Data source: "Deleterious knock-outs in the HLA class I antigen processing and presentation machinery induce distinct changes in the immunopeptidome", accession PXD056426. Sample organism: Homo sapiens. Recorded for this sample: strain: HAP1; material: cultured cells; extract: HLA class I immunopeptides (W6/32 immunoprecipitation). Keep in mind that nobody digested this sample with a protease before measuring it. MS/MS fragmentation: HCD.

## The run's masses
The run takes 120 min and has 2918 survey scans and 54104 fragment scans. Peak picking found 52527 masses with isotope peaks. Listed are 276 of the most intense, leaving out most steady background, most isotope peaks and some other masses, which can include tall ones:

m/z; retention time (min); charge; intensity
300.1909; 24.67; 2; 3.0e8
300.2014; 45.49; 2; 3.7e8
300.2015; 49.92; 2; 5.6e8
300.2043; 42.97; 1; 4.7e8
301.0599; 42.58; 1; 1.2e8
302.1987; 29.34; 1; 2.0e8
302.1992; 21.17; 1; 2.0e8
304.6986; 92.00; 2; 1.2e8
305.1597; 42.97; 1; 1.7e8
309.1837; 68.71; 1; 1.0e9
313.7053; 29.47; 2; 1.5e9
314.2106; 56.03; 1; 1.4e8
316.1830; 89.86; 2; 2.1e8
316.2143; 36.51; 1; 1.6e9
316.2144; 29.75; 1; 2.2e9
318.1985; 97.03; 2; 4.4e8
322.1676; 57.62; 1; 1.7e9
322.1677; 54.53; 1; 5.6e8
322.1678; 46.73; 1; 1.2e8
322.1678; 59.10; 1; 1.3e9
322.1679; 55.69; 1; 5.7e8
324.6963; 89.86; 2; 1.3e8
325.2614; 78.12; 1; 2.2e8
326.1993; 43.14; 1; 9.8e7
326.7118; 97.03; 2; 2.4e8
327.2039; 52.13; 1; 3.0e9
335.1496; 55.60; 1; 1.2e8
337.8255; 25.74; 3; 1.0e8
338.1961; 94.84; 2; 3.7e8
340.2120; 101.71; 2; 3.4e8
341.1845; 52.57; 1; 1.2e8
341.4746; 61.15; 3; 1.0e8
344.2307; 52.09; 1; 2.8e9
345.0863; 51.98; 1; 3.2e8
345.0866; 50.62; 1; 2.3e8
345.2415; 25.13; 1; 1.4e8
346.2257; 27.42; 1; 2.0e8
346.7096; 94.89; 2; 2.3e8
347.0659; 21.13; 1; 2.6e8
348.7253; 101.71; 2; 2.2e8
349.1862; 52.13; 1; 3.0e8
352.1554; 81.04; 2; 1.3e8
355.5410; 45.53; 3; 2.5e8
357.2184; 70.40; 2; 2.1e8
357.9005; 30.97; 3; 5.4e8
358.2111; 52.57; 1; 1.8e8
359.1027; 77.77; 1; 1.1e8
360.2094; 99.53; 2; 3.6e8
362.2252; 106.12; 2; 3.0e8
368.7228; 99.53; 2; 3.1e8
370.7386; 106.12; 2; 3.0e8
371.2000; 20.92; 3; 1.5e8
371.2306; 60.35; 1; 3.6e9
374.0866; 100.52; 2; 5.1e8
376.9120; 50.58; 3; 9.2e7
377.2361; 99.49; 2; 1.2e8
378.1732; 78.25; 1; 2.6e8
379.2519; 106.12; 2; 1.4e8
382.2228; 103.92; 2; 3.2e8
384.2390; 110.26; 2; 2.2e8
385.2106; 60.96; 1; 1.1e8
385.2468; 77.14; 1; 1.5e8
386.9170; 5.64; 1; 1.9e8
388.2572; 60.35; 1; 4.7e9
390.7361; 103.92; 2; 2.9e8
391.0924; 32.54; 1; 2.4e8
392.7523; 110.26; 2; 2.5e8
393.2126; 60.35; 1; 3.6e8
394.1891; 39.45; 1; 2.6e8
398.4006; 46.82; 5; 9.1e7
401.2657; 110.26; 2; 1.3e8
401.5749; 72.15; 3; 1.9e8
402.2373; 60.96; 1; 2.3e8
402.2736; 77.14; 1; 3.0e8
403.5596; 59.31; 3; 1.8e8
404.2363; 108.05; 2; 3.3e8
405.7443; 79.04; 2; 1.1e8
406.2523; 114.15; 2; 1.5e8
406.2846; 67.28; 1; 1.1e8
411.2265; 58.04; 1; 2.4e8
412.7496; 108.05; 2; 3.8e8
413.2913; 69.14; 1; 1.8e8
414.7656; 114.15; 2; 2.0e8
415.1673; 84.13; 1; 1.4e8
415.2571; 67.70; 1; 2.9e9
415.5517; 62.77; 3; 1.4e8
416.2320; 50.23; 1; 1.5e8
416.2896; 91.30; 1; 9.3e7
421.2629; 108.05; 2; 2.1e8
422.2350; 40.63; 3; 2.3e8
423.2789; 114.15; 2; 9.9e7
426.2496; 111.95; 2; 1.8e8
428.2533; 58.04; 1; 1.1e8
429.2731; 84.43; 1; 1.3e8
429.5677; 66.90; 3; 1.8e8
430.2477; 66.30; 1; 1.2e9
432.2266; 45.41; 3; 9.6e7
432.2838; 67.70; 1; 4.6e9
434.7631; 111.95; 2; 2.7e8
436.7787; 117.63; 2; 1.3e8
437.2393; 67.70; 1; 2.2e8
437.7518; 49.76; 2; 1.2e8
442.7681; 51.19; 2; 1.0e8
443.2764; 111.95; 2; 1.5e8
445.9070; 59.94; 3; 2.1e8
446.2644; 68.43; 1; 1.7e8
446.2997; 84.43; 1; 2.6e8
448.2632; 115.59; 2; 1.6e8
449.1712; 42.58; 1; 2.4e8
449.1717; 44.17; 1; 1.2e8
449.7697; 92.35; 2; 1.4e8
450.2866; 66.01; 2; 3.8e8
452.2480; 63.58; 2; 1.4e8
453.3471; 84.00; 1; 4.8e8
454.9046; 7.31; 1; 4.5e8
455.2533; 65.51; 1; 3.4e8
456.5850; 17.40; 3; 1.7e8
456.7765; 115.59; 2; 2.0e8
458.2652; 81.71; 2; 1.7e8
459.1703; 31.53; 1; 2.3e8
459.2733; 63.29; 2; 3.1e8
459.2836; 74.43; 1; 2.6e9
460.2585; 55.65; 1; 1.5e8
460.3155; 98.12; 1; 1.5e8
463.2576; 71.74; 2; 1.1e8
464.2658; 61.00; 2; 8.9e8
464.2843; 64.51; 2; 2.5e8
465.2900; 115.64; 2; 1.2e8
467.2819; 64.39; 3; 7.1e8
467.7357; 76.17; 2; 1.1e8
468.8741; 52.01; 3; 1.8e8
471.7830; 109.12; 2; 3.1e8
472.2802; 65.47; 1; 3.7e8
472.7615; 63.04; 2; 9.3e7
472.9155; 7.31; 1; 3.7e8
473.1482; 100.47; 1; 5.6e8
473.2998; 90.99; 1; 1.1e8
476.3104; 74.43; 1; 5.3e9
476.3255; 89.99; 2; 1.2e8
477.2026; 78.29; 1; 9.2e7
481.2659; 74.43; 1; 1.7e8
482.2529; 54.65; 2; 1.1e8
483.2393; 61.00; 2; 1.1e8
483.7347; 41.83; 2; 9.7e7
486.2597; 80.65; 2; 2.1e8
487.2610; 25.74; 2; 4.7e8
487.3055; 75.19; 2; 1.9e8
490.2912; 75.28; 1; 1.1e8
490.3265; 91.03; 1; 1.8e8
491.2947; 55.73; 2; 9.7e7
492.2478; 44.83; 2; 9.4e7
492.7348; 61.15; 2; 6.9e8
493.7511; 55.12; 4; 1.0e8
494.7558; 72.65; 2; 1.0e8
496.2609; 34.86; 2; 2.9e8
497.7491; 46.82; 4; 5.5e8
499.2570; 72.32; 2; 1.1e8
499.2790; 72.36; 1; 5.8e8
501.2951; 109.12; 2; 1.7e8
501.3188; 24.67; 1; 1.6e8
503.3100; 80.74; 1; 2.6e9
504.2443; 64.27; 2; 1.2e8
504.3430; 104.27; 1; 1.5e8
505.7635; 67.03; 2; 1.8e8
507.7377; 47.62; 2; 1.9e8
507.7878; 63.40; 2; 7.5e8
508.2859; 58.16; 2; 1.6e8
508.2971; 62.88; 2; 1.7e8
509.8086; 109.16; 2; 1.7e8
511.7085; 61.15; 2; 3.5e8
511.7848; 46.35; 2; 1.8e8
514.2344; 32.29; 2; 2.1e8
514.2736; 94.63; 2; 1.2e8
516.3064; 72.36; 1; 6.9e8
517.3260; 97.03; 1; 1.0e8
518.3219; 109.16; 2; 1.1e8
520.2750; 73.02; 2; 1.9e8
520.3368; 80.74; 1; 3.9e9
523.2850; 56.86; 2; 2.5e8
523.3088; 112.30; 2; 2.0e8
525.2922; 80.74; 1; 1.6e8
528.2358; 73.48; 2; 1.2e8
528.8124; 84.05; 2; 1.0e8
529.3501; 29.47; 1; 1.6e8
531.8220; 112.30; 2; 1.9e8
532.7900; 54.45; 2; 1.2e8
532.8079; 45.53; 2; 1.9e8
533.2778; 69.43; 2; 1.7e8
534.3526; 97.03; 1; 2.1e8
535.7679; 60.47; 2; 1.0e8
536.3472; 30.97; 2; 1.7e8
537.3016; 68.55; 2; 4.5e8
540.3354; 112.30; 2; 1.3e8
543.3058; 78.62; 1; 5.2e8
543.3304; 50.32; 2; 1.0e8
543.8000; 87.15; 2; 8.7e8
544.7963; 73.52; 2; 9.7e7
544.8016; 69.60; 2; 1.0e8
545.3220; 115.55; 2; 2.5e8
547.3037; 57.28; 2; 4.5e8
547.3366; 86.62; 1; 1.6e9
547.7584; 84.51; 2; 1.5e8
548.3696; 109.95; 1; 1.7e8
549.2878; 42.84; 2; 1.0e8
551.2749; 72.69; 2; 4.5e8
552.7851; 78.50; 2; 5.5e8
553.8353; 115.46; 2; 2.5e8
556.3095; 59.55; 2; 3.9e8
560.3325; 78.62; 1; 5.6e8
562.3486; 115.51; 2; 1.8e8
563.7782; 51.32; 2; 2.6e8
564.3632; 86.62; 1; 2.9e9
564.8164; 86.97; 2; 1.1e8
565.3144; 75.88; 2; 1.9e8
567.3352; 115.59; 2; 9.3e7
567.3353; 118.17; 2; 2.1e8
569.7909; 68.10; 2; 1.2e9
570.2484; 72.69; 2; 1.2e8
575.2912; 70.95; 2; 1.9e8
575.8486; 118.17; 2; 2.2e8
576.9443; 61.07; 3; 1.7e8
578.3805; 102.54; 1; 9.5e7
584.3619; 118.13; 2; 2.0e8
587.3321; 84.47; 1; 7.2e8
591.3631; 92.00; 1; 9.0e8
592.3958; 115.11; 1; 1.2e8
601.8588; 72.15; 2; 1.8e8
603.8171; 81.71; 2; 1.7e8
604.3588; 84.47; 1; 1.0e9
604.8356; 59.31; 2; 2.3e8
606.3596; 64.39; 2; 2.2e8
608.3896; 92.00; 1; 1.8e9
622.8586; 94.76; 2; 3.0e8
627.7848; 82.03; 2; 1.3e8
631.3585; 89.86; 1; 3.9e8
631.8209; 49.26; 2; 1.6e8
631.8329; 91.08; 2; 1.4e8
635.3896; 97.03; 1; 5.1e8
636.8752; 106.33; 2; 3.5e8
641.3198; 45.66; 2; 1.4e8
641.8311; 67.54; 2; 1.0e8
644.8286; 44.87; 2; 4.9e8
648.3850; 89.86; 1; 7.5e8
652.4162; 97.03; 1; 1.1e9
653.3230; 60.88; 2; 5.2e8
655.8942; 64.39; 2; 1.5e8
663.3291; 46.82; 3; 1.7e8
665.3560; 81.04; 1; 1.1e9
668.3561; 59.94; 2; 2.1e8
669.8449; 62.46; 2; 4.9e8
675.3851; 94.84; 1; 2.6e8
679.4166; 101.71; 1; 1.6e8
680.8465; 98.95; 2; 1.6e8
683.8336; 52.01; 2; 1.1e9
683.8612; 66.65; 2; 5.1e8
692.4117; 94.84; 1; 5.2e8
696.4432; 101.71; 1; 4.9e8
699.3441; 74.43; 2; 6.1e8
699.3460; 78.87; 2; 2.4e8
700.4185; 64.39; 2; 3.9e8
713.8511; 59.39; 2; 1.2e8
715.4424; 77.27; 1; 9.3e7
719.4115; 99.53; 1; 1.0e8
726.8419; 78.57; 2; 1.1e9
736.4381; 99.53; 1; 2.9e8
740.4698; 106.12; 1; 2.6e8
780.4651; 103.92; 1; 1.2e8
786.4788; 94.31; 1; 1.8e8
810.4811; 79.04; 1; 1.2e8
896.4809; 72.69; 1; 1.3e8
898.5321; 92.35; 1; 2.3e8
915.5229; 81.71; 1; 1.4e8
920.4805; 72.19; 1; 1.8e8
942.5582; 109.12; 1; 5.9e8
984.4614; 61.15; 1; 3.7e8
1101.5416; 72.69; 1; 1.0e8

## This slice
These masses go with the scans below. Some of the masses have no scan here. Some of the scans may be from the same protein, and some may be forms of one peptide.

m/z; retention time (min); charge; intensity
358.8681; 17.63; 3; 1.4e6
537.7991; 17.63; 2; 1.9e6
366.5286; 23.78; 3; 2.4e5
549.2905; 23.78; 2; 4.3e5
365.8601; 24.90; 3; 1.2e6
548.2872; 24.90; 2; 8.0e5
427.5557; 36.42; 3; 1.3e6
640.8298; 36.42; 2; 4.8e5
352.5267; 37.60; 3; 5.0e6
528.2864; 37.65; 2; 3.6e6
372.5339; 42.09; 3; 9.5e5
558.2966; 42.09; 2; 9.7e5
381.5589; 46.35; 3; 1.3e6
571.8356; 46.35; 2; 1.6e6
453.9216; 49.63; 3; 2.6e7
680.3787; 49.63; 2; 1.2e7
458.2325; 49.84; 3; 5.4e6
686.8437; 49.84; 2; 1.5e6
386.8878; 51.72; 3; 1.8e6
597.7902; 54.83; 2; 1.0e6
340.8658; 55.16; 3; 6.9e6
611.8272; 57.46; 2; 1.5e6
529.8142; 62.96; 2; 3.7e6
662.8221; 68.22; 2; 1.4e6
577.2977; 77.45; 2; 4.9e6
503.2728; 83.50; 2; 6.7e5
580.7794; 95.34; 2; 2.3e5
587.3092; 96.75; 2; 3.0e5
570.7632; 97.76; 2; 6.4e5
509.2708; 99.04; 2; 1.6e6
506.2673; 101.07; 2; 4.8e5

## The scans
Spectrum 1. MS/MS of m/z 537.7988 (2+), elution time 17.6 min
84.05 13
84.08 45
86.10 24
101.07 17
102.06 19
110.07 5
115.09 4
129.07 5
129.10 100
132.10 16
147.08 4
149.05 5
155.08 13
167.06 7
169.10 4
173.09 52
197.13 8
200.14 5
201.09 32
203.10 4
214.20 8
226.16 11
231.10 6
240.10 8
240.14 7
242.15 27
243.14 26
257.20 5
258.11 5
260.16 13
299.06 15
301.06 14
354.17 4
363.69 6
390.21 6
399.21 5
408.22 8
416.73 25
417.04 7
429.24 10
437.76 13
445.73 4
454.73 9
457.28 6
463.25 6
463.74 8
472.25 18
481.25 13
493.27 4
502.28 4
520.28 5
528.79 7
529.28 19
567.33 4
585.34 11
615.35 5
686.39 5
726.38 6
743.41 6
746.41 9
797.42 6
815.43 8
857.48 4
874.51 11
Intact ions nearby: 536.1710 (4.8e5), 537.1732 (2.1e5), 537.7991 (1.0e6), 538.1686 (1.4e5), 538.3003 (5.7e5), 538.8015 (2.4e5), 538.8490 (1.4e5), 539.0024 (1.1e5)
Putative peptide: AEKKQTEQL, probability 0.99
What each peak is:
- 84.05: immonium E-H2O
- 84.08: immonium K-NH3
- 86.10: immonium L/I
- 101.07: immonium Q
- 102.06: immonium E
- 132.10: y1
- 173.09: a2
- 201.09: b2
- 203.10: internal TE-CO
- 231.10: internal TE
- 240.10: internal EQ-H2O
- 242.15: y2-H2O
- 243.14: y2-NH3
- 257.20: internal KK
- 258.11: internal EQ
- 260.16: y2
- 399.21: b7-H2O 2+
- 408.22: b7 2+
- 429.24: y7-NH3 2+
- 437.76: y7 2+
- 457.28: b4
- 463.25: b8-H2O 2+
- 463.74: b8-NH3 2+
- 472.25: b8 2+
- 493.27: y8-H2O 2+
- 502.28: y8 2+
- 528.79: p-H2O 2+
- 529.28: p-NH3 2+
- 567.33: b5-H2O
- 585.34: b5
- 686.39: b6
- 746.41: y6
- 797.42: b7-H2O
- 815.43: b7
- 857.48: y7-NH3
- 874.51: y7

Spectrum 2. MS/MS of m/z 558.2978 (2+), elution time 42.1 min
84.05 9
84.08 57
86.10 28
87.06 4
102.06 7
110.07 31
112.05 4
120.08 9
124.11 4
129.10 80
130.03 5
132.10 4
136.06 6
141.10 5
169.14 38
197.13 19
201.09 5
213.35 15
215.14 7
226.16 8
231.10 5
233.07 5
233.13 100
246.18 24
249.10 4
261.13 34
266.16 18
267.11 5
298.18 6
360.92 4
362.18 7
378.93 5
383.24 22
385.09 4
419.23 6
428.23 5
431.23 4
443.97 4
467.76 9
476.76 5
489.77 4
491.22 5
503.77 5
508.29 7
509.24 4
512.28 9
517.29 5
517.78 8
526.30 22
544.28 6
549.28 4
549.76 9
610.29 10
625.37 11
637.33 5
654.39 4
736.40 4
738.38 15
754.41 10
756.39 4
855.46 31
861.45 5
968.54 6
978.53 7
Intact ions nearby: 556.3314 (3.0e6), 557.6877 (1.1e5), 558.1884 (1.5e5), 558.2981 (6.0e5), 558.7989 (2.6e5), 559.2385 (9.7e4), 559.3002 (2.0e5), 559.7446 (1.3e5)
Putative peptide: M[Oxidation]LTEIEHKV, probability 0.99
What each peak is:
- 84.05: immonium E-H2O
- 84.08: immonium K-NH3
- 86.10: immonium L/I
- 102.06: immonium E
- 110.07: immonium H
- 197.13: b2-CH4SO
- 215.14: internal LT
- 231.10: internal TE
- 233.13: a2
- 246.18: y2
- 249.10: internal EH-H2O
- 261.13: b2
- 266.16: internal HK
- 267.11: internal EH
- 298.18: b3-CH4SO
- 362.18: b3
- 383.24: y3
- 419.23: y7-H2O 2+
- 428.23: y7 2+
- 491.22: b4
- 508.29: internal IEHK
- 509.24: internal EIEH
- 512.28: y4
- 526.30: p-CH4SO 2+
- 549.28: p-H2O 2+
- 625.37: y5
- 736.40: y6-H2O
- 754.41: y6
- 855.46: y7
- 968.54: y8

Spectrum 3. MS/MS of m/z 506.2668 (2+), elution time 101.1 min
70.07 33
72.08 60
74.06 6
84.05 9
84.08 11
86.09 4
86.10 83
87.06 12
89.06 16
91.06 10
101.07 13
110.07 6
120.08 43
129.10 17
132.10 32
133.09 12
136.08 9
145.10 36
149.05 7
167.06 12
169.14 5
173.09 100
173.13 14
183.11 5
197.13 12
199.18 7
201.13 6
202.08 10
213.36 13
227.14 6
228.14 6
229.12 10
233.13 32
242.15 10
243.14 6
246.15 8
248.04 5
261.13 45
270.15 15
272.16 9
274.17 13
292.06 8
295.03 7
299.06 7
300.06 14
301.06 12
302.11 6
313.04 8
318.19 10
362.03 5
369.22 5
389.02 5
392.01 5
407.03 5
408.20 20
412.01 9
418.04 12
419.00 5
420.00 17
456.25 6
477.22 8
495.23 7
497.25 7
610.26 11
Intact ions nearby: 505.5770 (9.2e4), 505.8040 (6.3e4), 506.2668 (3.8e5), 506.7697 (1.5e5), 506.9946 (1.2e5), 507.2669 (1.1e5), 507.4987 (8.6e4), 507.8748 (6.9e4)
Putative peptide: TAVPYFSNL, probability 0.99
What each peak is:
- 70.07: immonium P
- 72.08: immonium V
- 74.06: a1
- 86.10: immonium L/I
- 87.06: immonium N
- 120.08: immonium F
- 132.10: y1
- 136.08: immonium Y
- 145.10: a2
- 169.14: internal VP-CO
- 173.09: b2
- 197.13: internal VP
- 202.08: internal SN
- 228.14: y2-H2O
- 229.12: y2-NH3
- 233.13: internal PY-CO
- 246.15: y2
- 261.13: internal PY
- 272.16: b3
- 369.22: b4
- 408.20: internal PYF
- 495.23: internal PYFS

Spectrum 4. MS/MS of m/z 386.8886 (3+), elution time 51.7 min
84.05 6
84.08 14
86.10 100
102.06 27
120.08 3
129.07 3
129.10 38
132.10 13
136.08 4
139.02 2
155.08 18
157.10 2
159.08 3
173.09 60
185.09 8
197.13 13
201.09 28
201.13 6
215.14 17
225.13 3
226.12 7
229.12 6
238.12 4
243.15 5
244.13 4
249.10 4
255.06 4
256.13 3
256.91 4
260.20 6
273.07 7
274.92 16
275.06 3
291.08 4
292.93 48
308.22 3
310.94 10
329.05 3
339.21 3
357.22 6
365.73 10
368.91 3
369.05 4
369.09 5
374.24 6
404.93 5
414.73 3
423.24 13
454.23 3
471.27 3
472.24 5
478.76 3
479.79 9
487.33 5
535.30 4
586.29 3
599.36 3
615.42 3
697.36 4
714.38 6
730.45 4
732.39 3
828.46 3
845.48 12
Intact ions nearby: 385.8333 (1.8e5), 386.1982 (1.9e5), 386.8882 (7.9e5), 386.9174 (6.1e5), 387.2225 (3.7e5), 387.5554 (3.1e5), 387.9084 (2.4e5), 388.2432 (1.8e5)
Putative peptide: AEIDDKLNKI, probability 0.99
What each peak is:
- 84.05: immonium E-H2O
- 84.08: immonium K-NH3
- 86.10: immonium L/I
- 102.06: immonium E
- 132.10: y1
- 173.09: a2
- 201.09: b2
- 201.13: internal ID-CO
- 229.12: internal ID
- 243.15: internal NK
- 244.13: internal DK
- 260.20: y2
- 308.22: y5 2+
- 357.22: y3-NH3
- 365.73: y6 2+
- 374.24: y3
- 414.73: y7-NH3 2+
- 423.24: y7 2+
- 471.27: y8-NH3 2+
- 472.24: internal IDDK
- 479.79: y8 2+
- 487.33: y4
- 535.30: y9-H2O 2+
- 615.42: y5
- 730.45: y6
- 828.46: y7-NH3
- 845.48: y7

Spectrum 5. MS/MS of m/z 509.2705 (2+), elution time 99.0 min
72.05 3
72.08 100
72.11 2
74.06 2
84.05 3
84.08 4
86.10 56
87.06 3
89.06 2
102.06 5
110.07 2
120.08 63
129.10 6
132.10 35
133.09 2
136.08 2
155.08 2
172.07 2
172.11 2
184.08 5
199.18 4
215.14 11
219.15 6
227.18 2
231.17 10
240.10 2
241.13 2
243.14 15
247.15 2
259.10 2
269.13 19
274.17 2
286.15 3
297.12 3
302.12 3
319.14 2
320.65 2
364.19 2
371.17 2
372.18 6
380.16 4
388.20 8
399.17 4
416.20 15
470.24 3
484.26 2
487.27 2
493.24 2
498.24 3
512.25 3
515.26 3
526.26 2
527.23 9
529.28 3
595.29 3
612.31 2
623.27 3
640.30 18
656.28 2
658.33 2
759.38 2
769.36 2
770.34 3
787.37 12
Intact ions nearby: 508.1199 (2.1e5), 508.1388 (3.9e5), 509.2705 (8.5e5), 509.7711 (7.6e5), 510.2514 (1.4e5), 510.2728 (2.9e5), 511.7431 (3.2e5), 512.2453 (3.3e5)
Putative peptide: LEEPGNFVL, probability 0.99
What each peak is:
- 72.08: immonium V
- 84.05: immonium E-H2O
- 86.10: immonium L/I
- 87.06: immonium N
- 102.06: immonium E
- 120.08: immonium F
- 132.10: y1
- 155.08: internal PG
- 172.07: internal GN
- 215.14: a2
- 219.15: internal FV-CO
- 231.17: y2
- 243.14: b2
- 247.15: internal FV
- 259.10: internal EE
- 269.13: internal PGN
- 319.14: internal GNF
- 372.18: b3
- 416.20: internal PGNF
- 515.26: internal PGNFV
- 526.26: b5
- 623.27: b6-NH3
- 640.30: b6
- 759.38: a7
- 769.36: b7-H2O
- 770.34: b7-NH3
- 787.37: b7

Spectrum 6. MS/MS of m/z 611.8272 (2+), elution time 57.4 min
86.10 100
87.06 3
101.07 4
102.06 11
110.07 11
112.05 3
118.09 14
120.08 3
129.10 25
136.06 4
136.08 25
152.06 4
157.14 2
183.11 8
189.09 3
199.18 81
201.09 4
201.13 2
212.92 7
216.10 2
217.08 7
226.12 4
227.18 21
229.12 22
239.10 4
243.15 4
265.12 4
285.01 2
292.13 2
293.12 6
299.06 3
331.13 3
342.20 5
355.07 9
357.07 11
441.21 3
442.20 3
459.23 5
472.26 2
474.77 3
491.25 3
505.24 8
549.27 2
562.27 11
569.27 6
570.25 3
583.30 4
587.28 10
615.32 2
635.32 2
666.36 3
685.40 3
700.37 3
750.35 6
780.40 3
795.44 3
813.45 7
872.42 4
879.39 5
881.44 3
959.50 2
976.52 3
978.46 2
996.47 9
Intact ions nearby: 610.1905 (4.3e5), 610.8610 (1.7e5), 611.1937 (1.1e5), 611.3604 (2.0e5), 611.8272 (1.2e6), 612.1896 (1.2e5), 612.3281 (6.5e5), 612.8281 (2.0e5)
Putative peptide: LLDTNKQYEV, probability 0.99
What each peak is:
- 86.10: immonium L/I
- 87.06: immonium N
- 101.07: immonium Q
- 102.06: immonium E
- 118.09: y1
- 136.08: immonium Y
- 189.09: internal DT-CO
- 199.18: a2
- 216.10: internal TN
- 217.08: internal DT
- 227.18: b2
- 229.12: y2-H2O
- 243.15: internal NK
- 265.12: internal YE-CO
- 292.13: internal QY
- 293.12: internal YE
- 331.13: internal DTN
- 342.20: b3
- 459.23: internal DTNK
- 472.26: internal TNKQ
- 549.27: internal KQYE
- 666.36: y5
- 685.40: b6
- 780.40: y6
- 795.44: b7-H2O
- 813.45: b7
- 881.44: y7
- 959.50: b8-NH3
- 976.52: b8
- 978.46: y8-H2O
- 996.47: y8

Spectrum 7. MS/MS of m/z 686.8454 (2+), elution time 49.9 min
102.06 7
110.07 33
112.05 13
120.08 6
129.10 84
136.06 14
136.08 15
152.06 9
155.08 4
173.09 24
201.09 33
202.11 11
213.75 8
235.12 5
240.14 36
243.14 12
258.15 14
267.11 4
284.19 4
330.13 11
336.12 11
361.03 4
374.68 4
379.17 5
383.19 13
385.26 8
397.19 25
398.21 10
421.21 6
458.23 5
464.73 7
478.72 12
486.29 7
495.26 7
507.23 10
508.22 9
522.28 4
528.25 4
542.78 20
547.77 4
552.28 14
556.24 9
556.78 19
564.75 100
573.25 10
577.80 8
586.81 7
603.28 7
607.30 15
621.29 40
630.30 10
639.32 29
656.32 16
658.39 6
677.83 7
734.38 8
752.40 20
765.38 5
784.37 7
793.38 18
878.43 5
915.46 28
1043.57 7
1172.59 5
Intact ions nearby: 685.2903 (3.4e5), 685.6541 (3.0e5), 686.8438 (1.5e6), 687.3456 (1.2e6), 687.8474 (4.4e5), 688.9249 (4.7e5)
Putative peptide: AEEKYISGPHEL, probability 0.99
What each peak is:
- 102.06: immonium E
- 110.07: immonium H
- 136.08: immonium Y
- 173.09: a2
- 201.09: b2
- 240.14: internal ISG-H2O
- 243.14: y2-H2O
- 258.15: internal ISG
- 330.13: b3
- 379.17: internal SGPH
- 398.21: y3
- 421.21: internal EKY
- 458.23: b4
- 495.26: y4
- 522.28: y9 2+
- 547.77: b10-H2O 2+
- 552.28: y5
- 556.78: b10 2+
- 577.80: y10-H2O 2+
- 586.81: y10 2+
- 603.28: b5-H2O
- 621.29: b5
- 639.32: y6
- 734.38: b6
- 752.40: y7
- 878.43: b8
- 915.46: y8
- 1043.57: y9

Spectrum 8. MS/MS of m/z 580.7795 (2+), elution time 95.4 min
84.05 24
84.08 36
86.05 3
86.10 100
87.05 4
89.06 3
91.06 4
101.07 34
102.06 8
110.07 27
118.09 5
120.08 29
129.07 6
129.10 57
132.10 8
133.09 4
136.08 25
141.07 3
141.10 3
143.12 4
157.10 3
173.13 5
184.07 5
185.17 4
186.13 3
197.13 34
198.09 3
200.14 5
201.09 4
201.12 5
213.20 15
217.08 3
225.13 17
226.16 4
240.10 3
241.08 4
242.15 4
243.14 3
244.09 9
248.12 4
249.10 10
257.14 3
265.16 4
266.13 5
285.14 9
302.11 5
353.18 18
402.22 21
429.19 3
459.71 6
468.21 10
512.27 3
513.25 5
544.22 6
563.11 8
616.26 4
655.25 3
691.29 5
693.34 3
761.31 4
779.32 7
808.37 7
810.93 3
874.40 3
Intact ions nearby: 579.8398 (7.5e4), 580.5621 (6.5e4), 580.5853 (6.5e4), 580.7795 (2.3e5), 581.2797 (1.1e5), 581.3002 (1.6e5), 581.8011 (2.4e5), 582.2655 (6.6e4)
Putative peptide: [Gln->pyro-Glu]-QLQDYQHFV, probability 0.99
What each peak is:
- 84.05: a1
- 86.10: immonium L/I
- 101.07: immonium Q
- 110.07: immonium H
- 118.09: y1
- 120.08: immonium F
- 136.08: immonium Y
- 197.13: a2
- 225.13: b2
- 242.15: internal LQ
- 244.09: internal QD
- 257.14: internal HF-CO
- 265.16: y2
- 266.13: internal QH
- 285.14: internal HF
- 353.18: b3
- 402.22: y3
- 429.19: internal YQH
- 459.71: y7-H2O 2+
- 468.21: b4
- 512.27: y4-H2O
- 513.25: y4-NH3
- 544.22: internal DYQH
- 693.34: y5
- 808.37: y6

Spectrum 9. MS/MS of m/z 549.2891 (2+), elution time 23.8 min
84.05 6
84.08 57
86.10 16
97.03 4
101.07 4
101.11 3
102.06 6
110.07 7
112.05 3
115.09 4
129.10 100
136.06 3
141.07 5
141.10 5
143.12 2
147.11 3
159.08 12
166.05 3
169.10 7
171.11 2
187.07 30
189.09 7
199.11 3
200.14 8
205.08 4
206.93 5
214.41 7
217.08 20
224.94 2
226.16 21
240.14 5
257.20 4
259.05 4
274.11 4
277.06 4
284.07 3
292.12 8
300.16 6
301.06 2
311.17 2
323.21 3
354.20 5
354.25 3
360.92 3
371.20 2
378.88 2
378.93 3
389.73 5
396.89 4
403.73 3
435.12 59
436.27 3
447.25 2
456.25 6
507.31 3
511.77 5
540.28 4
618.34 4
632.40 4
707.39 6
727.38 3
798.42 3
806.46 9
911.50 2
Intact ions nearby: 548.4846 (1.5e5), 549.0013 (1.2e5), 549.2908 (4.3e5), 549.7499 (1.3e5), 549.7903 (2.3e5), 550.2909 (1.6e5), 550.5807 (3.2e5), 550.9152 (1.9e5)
Putative peptide: GELAKHAVSEG, probability 0.99
What each peak is:
- 84.05: immonium E-H2O
- 84.08: immonium K-NH3
- 86.10: immonium L/I
- 101.11: immonium K
- 102.06: immonium E
- 110.07: immonium H
- 159.08: a2
- 187.07: b2
- 205.08: y2
- 274.11: y3-H2O
- 292.12: y3
- 300.16: b3
- 354.20: b7 2+
- 371.20: b4
- 403.73: b8 2+
- 436.27: internal KHAV
- 447.25: b9 2+
- 456.25: y9 2+
- 511.77: b10 2+
- 540.28: p-H2O 2+
- 618.34: b6-H2O
- 707.39: b7
- 727.38: y7
- 798.42: y8
- 806.46: b8
- 911.50: y9

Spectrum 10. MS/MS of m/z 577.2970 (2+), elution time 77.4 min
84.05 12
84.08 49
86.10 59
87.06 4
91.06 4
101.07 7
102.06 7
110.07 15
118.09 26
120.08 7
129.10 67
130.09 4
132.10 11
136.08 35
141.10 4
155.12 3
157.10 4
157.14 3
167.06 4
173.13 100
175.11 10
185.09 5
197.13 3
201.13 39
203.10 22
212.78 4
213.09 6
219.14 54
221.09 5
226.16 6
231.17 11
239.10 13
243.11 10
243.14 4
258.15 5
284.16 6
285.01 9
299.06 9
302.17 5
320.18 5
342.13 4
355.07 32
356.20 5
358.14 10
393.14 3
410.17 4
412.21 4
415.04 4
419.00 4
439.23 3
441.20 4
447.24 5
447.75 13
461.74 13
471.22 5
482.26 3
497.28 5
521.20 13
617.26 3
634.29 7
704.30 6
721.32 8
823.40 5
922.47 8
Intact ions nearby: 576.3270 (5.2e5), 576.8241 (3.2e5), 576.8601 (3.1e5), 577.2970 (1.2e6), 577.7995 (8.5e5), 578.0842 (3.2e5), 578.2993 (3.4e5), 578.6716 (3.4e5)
Putative peptide: SLYDNQITTV, probability 0.99
What each peak is:
- 84.05: immonium Q-NH3
- 86.10: immonium L/I
- 87.06: immonium N
- 101.07: immonium Q
- 118.09: y1
- 136.08: immonium Y
- 173.13: a2
- 175.11: internal TT-CO
- 185.09: internal TT-H2O
- 201.13: b2
- 203.10: internal TT
- 219.14: y2
- 243.11: internal NQ
- 302.17: y3-H2O
- 320.18: y3
- 356.20: internal NQI
- 358.14: internal DNQ
- 393.14: internal YDN
- 471.22: internal DNQI
- 521.20: internal YDNQ
- 704.30: b6-NH3
- 721.32: b6

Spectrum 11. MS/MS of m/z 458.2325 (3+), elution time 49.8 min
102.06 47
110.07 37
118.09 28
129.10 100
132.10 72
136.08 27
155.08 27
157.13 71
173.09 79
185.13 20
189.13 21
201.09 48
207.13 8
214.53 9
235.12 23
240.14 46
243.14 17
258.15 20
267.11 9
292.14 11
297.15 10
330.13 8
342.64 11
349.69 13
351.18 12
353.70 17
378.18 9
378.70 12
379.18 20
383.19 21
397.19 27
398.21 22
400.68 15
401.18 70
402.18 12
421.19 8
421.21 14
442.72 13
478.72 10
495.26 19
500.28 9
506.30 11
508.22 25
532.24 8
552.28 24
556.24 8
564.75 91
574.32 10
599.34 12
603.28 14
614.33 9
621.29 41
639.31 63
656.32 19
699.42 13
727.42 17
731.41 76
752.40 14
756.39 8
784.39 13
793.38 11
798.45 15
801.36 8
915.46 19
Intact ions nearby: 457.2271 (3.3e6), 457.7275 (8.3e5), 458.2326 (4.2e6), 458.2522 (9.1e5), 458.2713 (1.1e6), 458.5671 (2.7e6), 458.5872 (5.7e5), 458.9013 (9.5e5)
The same neutral mass as scan 7, in a different charge state and at about the same time. Shared peaks include that scan's b3, b5, y3, y4, y5, y6, y7 and y8.
Putative peptide: AEEKYISGPHEL, probability 0.99
What each peak is:
- 102.06: immonium E
- 110.07: immonium H
- 132.10: y1
- 136.08: immonium Y
- 173.09: a2
- 201.09: b2
- 240.14: internal ISG-H2O
- 243.14: y2-H2O
- 258.15: internal ISG
- 292.14: internal GPH
- 330.13: b3
- 379.18: internal SGPH
- 398.21: y3
- 421.19: internal GPHE
- 421.21: internal EKY
- 495.26: y4
- 552.28: y5
- 603.28: b5-H2O
- 621.29: b5
- 639.31: y6
- 752.40: y7
- 915.46: y8

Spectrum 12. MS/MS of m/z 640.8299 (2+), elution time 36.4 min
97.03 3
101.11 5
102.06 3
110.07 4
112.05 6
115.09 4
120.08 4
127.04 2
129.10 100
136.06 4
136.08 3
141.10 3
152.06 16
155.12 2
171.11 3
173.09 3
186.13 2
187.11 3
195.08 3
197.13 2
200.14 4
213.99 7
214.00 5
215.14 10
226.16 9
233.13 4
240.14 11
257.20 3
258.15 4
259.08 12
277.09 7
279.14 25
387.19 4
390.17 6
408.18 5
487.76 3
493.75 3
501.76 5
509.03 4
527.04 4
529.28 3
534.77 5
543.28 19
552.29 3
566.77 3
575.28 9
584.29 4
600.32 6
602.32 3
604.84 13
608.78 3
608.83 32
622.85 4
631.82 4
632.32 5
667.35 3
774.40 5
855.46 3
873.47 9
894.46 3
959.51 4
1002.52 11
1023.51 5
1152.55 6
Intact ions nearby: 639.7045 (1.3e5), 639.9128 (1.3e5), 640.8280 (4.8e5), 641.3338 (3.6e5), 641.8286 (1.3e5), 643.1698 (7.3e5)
Putative peptide: KEESKTAVEM[Oxidation]L, probability 0.99
What each peak is:
- 101.11: a1
- 102.06: immonium E
- 215.14: y2-CH4SO
- 240.14: b2-H2O
- 258.15: b2
- 279.14: y2
- 387.19: b3
- 390.17: y3-H2O
- 408.18: y3
- 501.76: b9 2+
- 566.77: b10-NH3 2+
- 575.28: b10 2+
- 602.32: b5
- 608.83: p-CH4SO 2+
- 631.82: p-H2O 2+
- 632.32: p-NH3 2+
- 774.40: b7
- 855.46: b8-H2O
- 873.47: b8
- 894.46: y8
- 959.51: y9-CH4SO
- 1002.52: b9
- 1023.51: y9
- 1152.55: y10

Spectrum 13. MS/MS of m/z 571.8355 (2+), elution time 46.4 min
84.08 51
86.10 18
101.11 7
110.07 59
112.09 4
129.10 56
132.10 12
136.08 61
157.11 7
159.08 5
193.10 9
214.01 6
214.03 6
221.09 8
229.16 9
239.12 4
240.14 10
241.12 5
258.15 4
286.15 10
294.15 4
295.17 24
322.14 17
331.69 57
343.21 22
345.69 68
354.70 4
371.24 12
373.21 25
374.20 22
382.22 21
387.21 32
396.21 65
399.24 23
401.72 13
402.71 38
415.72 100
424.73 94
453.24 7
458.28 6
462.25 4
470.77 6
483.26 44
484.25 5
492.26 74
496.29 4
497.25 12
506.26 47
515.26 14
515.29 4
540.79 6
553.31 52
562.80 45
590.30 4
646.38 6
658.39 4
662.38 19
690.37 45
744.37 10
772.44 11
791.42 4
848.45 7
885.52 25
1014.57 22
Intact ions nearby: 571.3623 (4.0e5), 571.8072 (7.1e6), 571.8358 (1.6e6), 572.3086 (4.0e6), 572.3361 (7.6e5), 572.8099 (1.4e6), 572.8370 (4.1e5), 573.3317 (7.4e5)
Putative peptide: KELNERVAAL, probability 0.90
What each peak is:
- 84.08: immonium K-NH3
- 86.10: immonium L/I
- 101.11: a1
- 112.09: immonium R-NH3
- 132.10: y1
- 240.14: b2-H2O
- 241.12: b2-NH3
- 258.15: b2
- 462.25: b8-NH3 2+
- 470.77: b8 2+
- 658.39: y6
- 772.44: y7
- 885.52: y8
- 1014.57: y9
Further peaks fit a co-eluting peptide: RELPGHTGYL/2 at m/z 571.81, with b2 286.15, y2 295.17, b3 399.24, y4 453.24, b4 496.29, b5 553.31, y5 590.30, b6 690.37, y7 744.37, b7 791.42, b8 848.45

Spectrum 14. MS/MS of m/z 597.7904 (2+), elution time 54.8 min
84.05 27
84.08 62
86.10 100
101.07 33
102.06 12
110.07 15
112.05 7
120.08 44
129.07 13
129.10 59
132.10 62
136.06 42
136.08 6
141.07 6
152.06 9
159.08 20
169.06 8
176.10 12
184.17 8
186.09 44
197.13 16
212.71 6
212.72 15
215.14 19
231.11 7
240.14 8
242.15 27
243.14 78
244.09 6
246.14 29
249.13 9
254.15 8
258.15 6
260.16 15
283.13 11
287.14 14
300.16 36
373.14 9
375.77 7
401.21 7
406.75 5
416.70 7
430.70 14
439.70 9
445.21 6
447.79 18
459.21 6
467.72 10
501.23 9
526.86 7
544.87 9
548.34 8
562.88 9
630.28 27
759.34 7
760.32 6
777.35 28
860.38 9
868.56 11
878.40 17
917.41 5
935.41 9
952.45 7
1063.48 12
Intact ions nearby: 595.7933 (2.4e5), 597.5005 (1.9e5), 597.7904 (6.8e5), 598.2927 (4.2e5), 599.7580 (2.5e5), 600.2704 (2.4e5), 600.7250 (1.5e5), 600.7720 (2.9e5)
Putative peptide: KENEEFTGQL, probability 0.99
What each peak is:
- 84.05: immonium E-H2O
- 84.08: immonium K-NH3
- 86.10: immonium L/I
- 101.07: immonium Q
- 102.06: immonium E
- 120.08: immonium F
- 132.10: y1
- 141.07: internal TG-H2O
- 159.08: internal TG
- 186.09: internal GQ
- 231.11: internal FT-H2O
- 240.14: b2-H2O
- 242.15: y2-H2O
- 243.14: y2-NH3
- 244.09: internal EN
- 249.13: internal FT
- 258.15: b2
- 260.16: y2
- 287.14: internal TGQ
- 300.16: y3-NH3
- 373.14: internal ENE
- 401.21: y4-NH3
- 430.70: b7-H2O 2+
- 439.70: b7 2+
- 459.21: b8-H2O 2+
- 501.23: b4
- 630.28: b5
- 759.34: b6-H2O
- 760.32: b6-NH3
- 777.35: b6
- 860.38: b7-H2O
- 878.40: b7
- 917.41: b8-H2O
- 935.41: b8
- 1063.48: b9

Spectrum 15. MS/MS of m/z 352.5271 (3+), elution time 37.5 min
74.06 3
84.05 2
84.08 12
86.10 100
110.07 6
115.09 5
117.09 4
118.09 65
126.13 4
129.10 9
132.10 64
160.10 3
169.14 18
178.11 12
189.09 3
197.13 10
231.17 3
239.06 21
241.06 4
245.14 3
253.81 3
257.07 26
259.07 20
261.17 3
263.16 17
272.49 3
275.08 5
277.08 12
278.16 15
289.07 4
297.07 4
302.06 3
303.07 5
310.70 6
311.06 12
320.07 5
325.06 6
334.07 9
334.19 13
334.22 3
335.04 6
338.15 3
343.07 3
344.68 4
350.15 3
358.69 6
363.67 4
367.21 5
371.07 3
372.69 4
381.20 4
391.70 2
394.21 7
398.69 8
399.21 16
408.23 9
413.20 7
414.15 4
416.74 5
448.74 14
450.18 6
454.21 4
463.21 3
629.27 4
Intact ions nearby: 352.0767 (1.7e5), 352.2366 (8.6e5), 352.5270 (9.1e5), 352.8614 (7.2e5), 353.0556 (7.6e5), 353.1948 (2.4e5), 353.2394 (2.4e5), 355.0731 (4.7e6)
Putative peptide: M[Oxidation]EHSKPVVL, probability 0.99
What each peak is:
- 84.05: immonium E-H2O
- 84.08: immonium K-NH3
- 86.10: immonium L/I
- 110.07: immonium H
- 132.10: y1
- 231.17: y2
- 350.15: b3-CH4SO
- 363.67: b6 2+
- 413.20: b7 2+
- 414.15: b3
- 629.27: b5

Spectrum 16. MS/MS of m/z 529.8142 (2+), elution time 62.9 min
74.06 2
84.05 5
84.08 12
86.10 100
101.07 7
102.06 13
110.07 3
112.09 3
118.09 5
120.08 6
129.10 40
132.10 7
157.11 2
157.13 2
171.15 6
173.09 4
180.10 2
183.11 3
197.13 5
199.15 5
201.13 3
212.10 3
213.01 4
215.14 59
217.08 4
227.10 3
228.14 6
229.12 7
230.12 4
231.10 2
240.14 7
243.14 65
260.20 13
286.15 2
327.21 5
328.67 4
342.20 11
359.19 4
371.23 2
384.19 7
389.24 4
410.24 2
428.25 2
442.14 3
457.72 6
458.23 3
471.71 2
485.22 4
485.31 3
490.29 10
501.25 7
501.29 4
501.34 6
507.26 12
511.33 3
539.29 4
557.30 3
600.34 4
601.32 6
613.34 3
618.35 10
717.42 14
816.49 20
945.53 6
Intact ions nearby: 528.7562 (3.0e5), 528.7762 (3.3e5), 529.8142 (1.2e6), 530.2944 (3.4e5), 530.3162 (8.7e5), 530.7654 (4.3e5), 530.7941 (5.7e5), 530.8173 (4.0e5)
Putative peptide: LEVVQTEKL, probability 0.99
What each peak is:
- 74.06: immonium T
- 84.05: immonium E-H2O
- 84.08: immonium K-NH3
- 86.10: immonium L/I
- 101.07: immonium Q
- 102.06: immonium E
- 132.10: y1
- 171.15: internal VV-CO
- 199.15: internal VV
- 201.13: internal EV-CO
- 212.10: internal QT-H2O
- 215.14: a2
- 228.14: internal VQ
- 229.12: internal EV
- 230.12: internal QT
- 231.10: internal TE
- 243.14: b2
- 260.20: y2
- 327.21: internal VVQ
- 342.20: b3
- 359.19: internal TEK
- 371.23: y3-H2O
- 389.24: y3
- 428.25: internal VVQT
- 458.23: internal VQTE
- 490.29: y4
- 600.34: y5-H2O
- 601.32: y5-NH3
- 618.35: y5
- 717.42: y6
- 816.49: y7
- 945.53: y8

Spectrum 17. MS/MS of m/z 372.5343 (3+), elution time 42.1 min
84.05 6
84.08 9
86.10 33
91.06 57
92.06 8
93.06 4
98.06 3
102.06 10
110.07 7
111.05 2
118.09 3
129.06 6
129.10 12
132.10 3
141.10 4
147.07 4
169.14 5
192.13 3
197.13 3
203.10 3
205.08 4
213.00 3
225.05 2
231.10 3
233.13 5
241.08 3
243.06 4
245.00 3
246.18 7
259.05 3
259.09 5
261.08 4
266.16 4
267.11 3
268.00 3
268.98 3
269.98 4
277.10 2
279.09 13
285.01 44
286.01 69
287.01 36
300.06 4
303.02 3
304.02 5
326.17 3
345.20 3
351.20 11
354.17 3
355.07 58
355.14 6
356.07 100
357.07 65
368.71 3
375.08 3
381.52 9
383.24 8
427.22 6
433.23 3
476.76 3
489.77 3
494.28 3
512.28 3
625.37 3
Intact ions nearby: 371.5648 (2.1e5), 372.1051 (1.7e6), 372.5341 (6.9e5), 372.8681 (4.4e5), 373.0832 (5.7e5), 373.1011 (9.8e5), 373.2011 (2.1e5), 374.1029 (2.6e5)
The same neutral mass as scan 2, in a different charge state and at about the same time. Shared peaks include that scan's y2, y3, y4 and y5.
Putative peptide: M[Oxidation]LTEIEHKV, probability 0.90
What each peak is:
- 84.05: immonium E-H2O
- 84.08: immonium K-NH3
- 86.10: immonium L/I
- 102.06: immonium E
- 110.07: immonium H
- 118.09: y1
- 192.13: y3 2+
- 197.13: b2-CH4SO
- 233.13: a2
- 246.18: y2
- 351.20: p-CH4SO 3+
- 368.71: y6-H2O 2+
- 383.24: y3
- 427.22: b4-CH4SO
- 494.28: y4-H2O
- 512.28: y4
- 625.37: y5

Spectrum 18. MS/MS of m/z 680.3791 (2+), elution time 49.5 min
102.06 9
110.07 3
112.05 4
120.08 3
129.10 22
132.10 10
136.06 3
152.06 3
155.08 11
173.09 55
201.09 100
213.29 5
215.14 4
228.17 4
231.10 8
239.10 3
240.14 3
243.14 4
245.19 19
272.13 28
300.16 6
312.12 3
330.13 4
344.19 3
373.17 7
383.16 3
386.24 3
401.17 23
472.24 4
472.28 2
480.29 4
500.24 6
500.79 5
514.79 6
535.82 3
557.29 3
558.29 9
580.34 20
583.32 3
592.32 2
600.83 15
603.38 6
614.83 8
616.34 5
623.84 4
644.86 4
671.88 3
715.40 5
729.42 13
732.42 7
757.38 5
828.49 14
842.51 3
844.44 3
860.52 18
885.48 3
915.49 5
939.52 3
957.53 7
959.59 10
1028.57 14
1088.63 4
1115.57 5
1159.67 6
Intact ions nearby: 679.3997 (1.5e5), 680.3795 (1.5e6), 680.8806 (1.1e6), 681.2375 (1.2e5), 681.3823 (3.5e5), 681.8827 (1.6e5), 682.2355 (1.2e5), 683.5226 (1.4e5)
Putative peptide: AEAEVKEKTELL, probability 0.99
What each peak is:
- 102.06: immonium E
- 132.10: y1
- 173.09: a2
- 201.09: b2
- 215.14: internal EL-CO
- 228.17: internal VK
- 231.10: internal TE
- 243.14: internal EL
- 245.19: y2
- 272.13: b3
- 300.16: internal AEV
- 312.12: internal EAE-H2O
- 330.13: internal EAE
- 344.19: internal TEL
- 373.17: a4
- 383.16: b4-H2O
- 386.24: internal KEK
- 401.17: b4
- 472.24: a5
- 472.28: internal KTEL
- 480.29: y8 2+
- 500.24: b5
- 535.82: y9-H2O 2+
- 558.29: b10 2+
- 580.34: y10 2+
- 603.38: y5
- 614.83: b11 2+
- 644.86: y11 2+
- 732.42: y6
- 757.38: b7
- 842.51: y7-H2O
- 860.52: y7
- 885.48: b8
- 959.59: y8
- 1088.63: y9
- 1115.57: b10
- 1159.67: y10

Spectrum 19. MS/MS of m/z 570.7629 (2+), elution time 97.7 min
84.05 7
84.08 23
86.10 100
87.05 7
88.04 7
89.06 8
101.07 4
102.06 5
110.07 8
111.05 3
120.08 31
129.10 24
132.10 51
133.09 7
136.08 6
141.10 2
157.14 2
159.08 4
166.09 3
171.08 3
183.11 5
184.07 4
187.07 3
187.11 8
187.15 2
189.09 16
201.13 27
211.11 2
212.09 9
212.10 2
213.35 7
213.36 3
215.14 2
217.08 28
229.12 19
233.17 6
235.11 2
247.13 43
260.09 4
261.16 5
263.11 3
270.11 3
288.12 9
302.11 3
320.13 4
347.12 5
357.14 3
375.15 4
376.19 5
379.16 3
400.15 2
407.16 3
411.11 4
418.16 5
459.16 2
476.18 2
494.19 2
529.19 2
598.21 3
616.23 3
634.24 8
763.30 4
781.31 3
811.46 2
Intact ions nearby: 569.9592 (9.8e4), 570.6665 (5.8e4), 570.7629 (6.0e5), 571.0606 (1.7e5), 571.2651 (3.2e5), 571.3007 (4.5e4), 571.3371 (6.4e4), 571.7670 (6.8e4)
Putative peptide: SEASSGDFLDL, probability 0.99
What each peak is:
- 84.05: immonium E-H2O
- 86.10: immonium L/I
- 88.04: immonium D
- 102.06: immonium E
- 120.08: immonium F
- 132.10: y1
- 159.08: internal AS
- 189.09: a2
- 217.08: b2
- 229.12: y2-H2O
- 233.17: internal FL-CO
- 235.11: internal DF-CO
- 247.13: y2
- 260.09: internal SGD
- 261.16: internal FL
- 263.11: internal DF
- 270.11: b3-H2O
- 288.12: b3
- 320.13: internal GDF
- 347.12: internal SSGD
- 357.14: b4-H2O
- 375.15: b4
- 376.19: internal DFL
- 407.16: internal SGDF
- 616.23: b7-H2O
- 634.24: b7
- 763.30: b8-H2O
- 781.31: b8

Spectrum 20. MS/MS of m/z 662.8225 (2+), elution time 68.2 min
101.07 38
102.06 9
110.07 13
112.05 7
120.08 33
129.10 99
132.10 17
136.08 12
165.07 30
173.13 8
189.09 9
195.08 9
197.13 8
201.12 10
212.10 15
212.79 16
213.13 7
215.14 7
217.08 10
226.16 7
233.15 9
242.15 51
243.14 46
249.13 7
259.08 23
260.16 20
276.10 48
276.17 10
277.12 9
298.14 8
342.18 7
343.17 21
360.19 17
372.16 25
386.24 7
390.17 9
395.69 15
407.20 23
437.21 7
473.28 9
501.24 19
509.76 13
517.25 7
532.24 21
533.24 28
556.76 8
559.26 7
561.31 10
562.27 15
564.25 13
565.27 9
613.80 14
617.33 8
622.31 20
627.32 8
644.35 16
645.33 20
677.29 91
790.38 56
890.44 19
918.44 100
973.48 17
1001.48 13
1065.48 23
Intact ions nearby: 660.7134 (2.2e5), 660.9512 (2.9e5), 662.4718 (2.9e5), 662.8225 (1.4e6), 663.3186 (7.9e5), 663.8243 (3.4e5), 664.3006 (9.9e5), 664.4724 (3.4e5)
Putative peptide: REFEDLQM[Oxidation]QL, probability 0.99
What each peak is:
- 101.07: immonium Q
- 102.06: immonium E
- 120.08: immonium F
- 132.10: y1
- 242.15: y2-H2O
- 243.14: y2-NH3
- 260.16: y2
- 390.17: y3-NH3
- 395.69: b6 2+
- 407.20: y3
- 517.25: y4-H2O
- 533.24: b8 2+
- 562.27: b4
- 677.29: b5
- 790.38: b6
- 890.44: a7
- 918.44: b7
- 1001.48: b8-CH4SO
- 1065.48: b8

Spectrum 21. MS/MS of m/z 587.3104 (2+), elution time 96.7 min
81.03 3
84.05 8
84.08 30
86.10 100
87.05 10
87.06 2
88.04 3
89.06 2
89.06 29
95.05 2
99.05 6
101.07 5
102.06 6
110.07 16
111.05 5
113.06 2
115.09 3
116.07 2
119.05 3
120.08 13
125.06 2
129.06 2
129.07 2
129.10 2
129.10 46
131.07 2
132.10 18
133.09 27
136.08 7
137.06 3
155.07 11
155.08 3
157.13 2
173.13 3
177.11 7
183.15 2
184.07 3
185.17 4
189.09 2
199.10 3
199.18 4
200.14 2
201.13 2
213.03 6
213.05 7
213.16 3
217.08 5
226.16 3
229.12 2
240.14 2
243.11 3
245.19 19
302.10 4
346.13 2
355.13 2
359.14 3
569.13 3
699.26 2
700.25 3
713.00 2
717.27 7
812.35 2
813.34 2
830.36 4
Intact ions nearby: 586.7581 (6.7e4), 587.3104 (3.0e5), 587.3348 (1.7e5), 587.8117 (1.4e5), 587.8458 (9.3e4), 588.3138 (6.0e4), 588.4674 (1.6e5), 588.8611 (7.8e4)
Putative peptide: SEENQELVIL, probability 0.99
What each peak is:
- 84.05: immonium E-H2O
- 86.10: immonium L/I
- 87.06: immonium N
- 101.07: immonium Q
- 102.06: immonium E
- 132.10: y1
- 189.09: a2
- 217.08: b2
- 245.19: y2
- 346.13: b3
- 699.26: b6-H2O
- 700.25: b6-NH3
- 717.27: b6
- 812.35: b7-H2O
- 813.34: b7-NH3
- 830.36: b7

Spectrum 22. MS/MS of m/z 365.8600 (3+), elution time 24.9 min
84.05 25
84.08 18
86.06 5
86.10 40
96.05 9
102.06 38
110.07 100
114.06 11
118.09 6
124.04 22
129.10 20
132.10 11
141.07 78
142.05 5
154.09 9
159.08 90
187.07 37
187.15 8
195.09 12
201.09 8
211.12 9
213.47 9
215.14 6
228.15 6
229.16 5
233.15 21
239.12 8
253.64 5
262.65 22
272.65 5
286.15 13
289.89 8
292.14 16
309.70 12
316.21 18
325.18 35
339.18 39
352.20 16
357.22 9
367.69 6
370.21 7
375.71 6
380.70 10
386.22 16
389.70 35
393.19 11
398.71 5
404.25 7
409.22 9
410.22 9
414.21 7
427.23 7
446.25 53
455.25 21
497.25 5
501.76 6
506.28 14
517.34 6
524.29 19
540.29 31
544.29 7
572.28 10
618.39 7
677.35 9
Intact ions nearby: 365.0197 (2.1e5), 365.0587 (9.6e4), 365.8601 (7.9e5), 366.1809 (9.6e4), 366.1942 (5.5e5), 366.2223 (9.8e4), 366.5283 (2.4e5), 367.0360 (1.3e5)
Putative peptide: GEARASPGHTL, probability 0.99
What each peak is:
- 84.05: immonium E-H2O
- 86.10: immonium L/I
- 102.06: immonium E
- 110.07: immonium H
- 132.10: y1
- 159.08: a2
- 187.07: b2
- 195.09: internal GH
- 201.09: internal EA
- 211.12: internal HT-CO
- 215.14: y2-H2O
- 228.15: internal AR
- 233.15: y2
- 239.12: internal HT
- 253.64: y5-H2O 2+
- 262.65: y5 2+
- 292.14: internal PGH
- 352.20: y3-H2O
- 370.21: y3
- 386.22: a4
- 393.19: internal PGHT
- 409.22: y4-H2O
- 414.21: b4
- 427.23: y4
- 446.25: y9-H2O 2+
- 455.25: y9 2+
- 506.28: y5-H2O
- 524.29: y5
- 544.29: a6
- 572.28: b6

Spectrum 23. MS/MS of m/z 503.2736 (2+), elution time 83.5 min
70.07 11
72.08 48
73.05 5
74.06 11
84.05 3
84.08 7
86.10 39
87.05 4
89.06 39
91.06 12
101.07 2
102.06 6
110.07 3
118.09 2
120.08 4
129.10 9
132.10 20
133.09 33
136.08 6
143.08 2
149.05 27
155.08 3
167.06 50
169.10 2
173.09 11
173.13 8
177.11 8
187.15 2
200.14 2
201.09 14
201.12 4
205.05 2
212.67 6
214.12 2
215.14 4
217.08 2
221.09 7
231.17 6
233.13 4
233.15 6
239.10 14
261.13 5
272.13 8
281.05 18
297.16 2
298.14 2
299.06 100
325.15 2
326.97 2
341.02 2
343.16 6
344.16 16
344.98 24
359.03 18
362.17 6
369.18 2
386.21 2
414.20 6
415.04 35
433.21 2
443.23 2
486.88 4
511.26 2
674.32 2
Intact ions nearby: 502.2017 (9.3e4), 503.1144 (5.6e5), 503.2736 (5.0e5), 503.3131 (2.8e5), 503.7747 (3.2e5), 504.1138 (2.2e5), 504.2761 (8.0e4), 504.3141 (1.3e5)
Putative peptide: AEAAAPYTVL, probability 0.99
What each peak is:
- 70.07: immonium P
- 72.08: immonium V
- 74.06: immonium T
- 84.05: immonium E-H2O
- 86.10: immonium L/I
- 102.06: immonium E
- 132.10: y1
- 136.08: immonium Y
- 173.09: a2
- 201.09: b2
- 214.12: internal AAA
- 231.17: y2
- 272.13: b3
- 325.15: b4-H2O
- 343.16: b4
- 344.16: internal PYT-H2O
- 362.17: internal PYT
- 386.21: a5
- 414.20: b5
- 433.21: internal APYT
- 511.26: b6
- 674.32: b7

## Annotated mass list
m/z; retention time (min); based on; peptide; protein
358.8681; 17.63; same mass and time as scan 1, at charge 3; AEKKQTEQL; CENPF
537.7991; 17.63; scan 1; AEKKQTEQL; CENPF
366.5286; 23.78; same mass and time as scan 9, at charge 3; GELAKHAVSEG; H2BC4 (or a close relative)
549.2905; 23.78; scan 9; GELAKHAVSEG; H2BC4 (or a close relative)
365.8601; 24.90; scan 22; GEARASPGHTL; GYG2
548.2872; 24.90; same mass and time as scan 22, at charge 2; GEARASPGHTL; GYG2
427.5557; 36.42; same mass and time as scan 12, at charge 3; KEESKTAVEM[Oxidation]L; CENPF
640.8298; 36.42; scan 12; KEESKTAVEM[Oxidation]L; CENPF
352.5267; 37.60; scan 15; M[Oxidation]EHSKPVVL; SYNE2
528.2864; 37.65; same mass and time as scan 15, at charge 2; M[Oxidation]EHSKPVVL; SYNE2
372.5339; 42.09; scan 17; M[Oxidation]LTEIEHKV; SYNE2
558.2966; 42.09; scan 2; M[Oxidation]LTEIEHKV; SYNE2
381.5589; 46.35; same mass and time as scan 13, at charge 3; KELNERVAAL; CENPF
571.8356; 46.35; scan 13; KELNERVAAL; CENPF
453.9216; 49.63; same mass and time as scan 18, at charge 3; AEAEVKEKTELL; CENPF
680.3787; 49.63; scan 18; AEAEVKEKTELL; CENPF
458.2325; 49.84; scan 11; AEEKYISGPHEL; CENPF
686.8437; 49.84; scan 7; AEEKYISGPHEL; CENPF
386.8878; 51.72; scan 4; AEIDDKLNKI; SYNE2
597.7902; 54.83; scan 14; KENEEFTGQL; SYNE2
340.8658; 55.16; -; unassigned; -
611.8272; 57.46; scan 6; LLDTNKQYEV; CENPF
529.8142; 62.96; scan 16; LEVVQTEKL; CENPF
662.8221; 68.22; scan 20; REFEDLQM[Oxidation]QL; SYNE2
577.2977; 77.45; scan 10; SLYDNQITTV; SLIT2 (or a close relative)
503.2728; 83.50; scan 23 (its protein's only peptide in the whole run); AEAAAPYTVL; LTBP4 (rests on one peptide)
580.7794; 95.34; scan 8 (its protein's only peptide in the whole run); [Gln->pyro-Glu]-QLQDYQHFV; SHROOM3 (or a close relative) (rests on one peptide)
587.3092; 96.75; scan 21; SEENQELVIL; CENPF
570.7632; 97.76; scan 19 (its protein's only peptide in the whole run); SEASSGDFLDL; JPT1 (rests on one peptide)
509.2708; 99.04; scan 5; LEEPGNFVL; SYNE2
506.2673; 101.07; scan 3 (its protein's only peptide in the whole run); TAVPYFSNL; CLEC16A (rests on one peptide)

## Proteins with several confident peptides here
- Scans 1, 6, 7, 11, 12, 13, 16, 18 and 21: 8 peptides of Centromere protein F (CENPF, P49454). These scans cover residues 1268-1279, 1626-1634, 1925-1933, 2005-2016, 2166-2175, 2251-2261, 2448-2457 and 2714-2723 of its 3114 residues.
- Scans 2, 4, 5, 14, 15, 17 and 20: 6 peptides of Nesprin-2 (SYNE2, Q8WXH0). These scans cover residues 724-733, 1278-1286, 3231-3240, 4282-4290, 5300-5308 and 5990-5999 of its 6885 residues.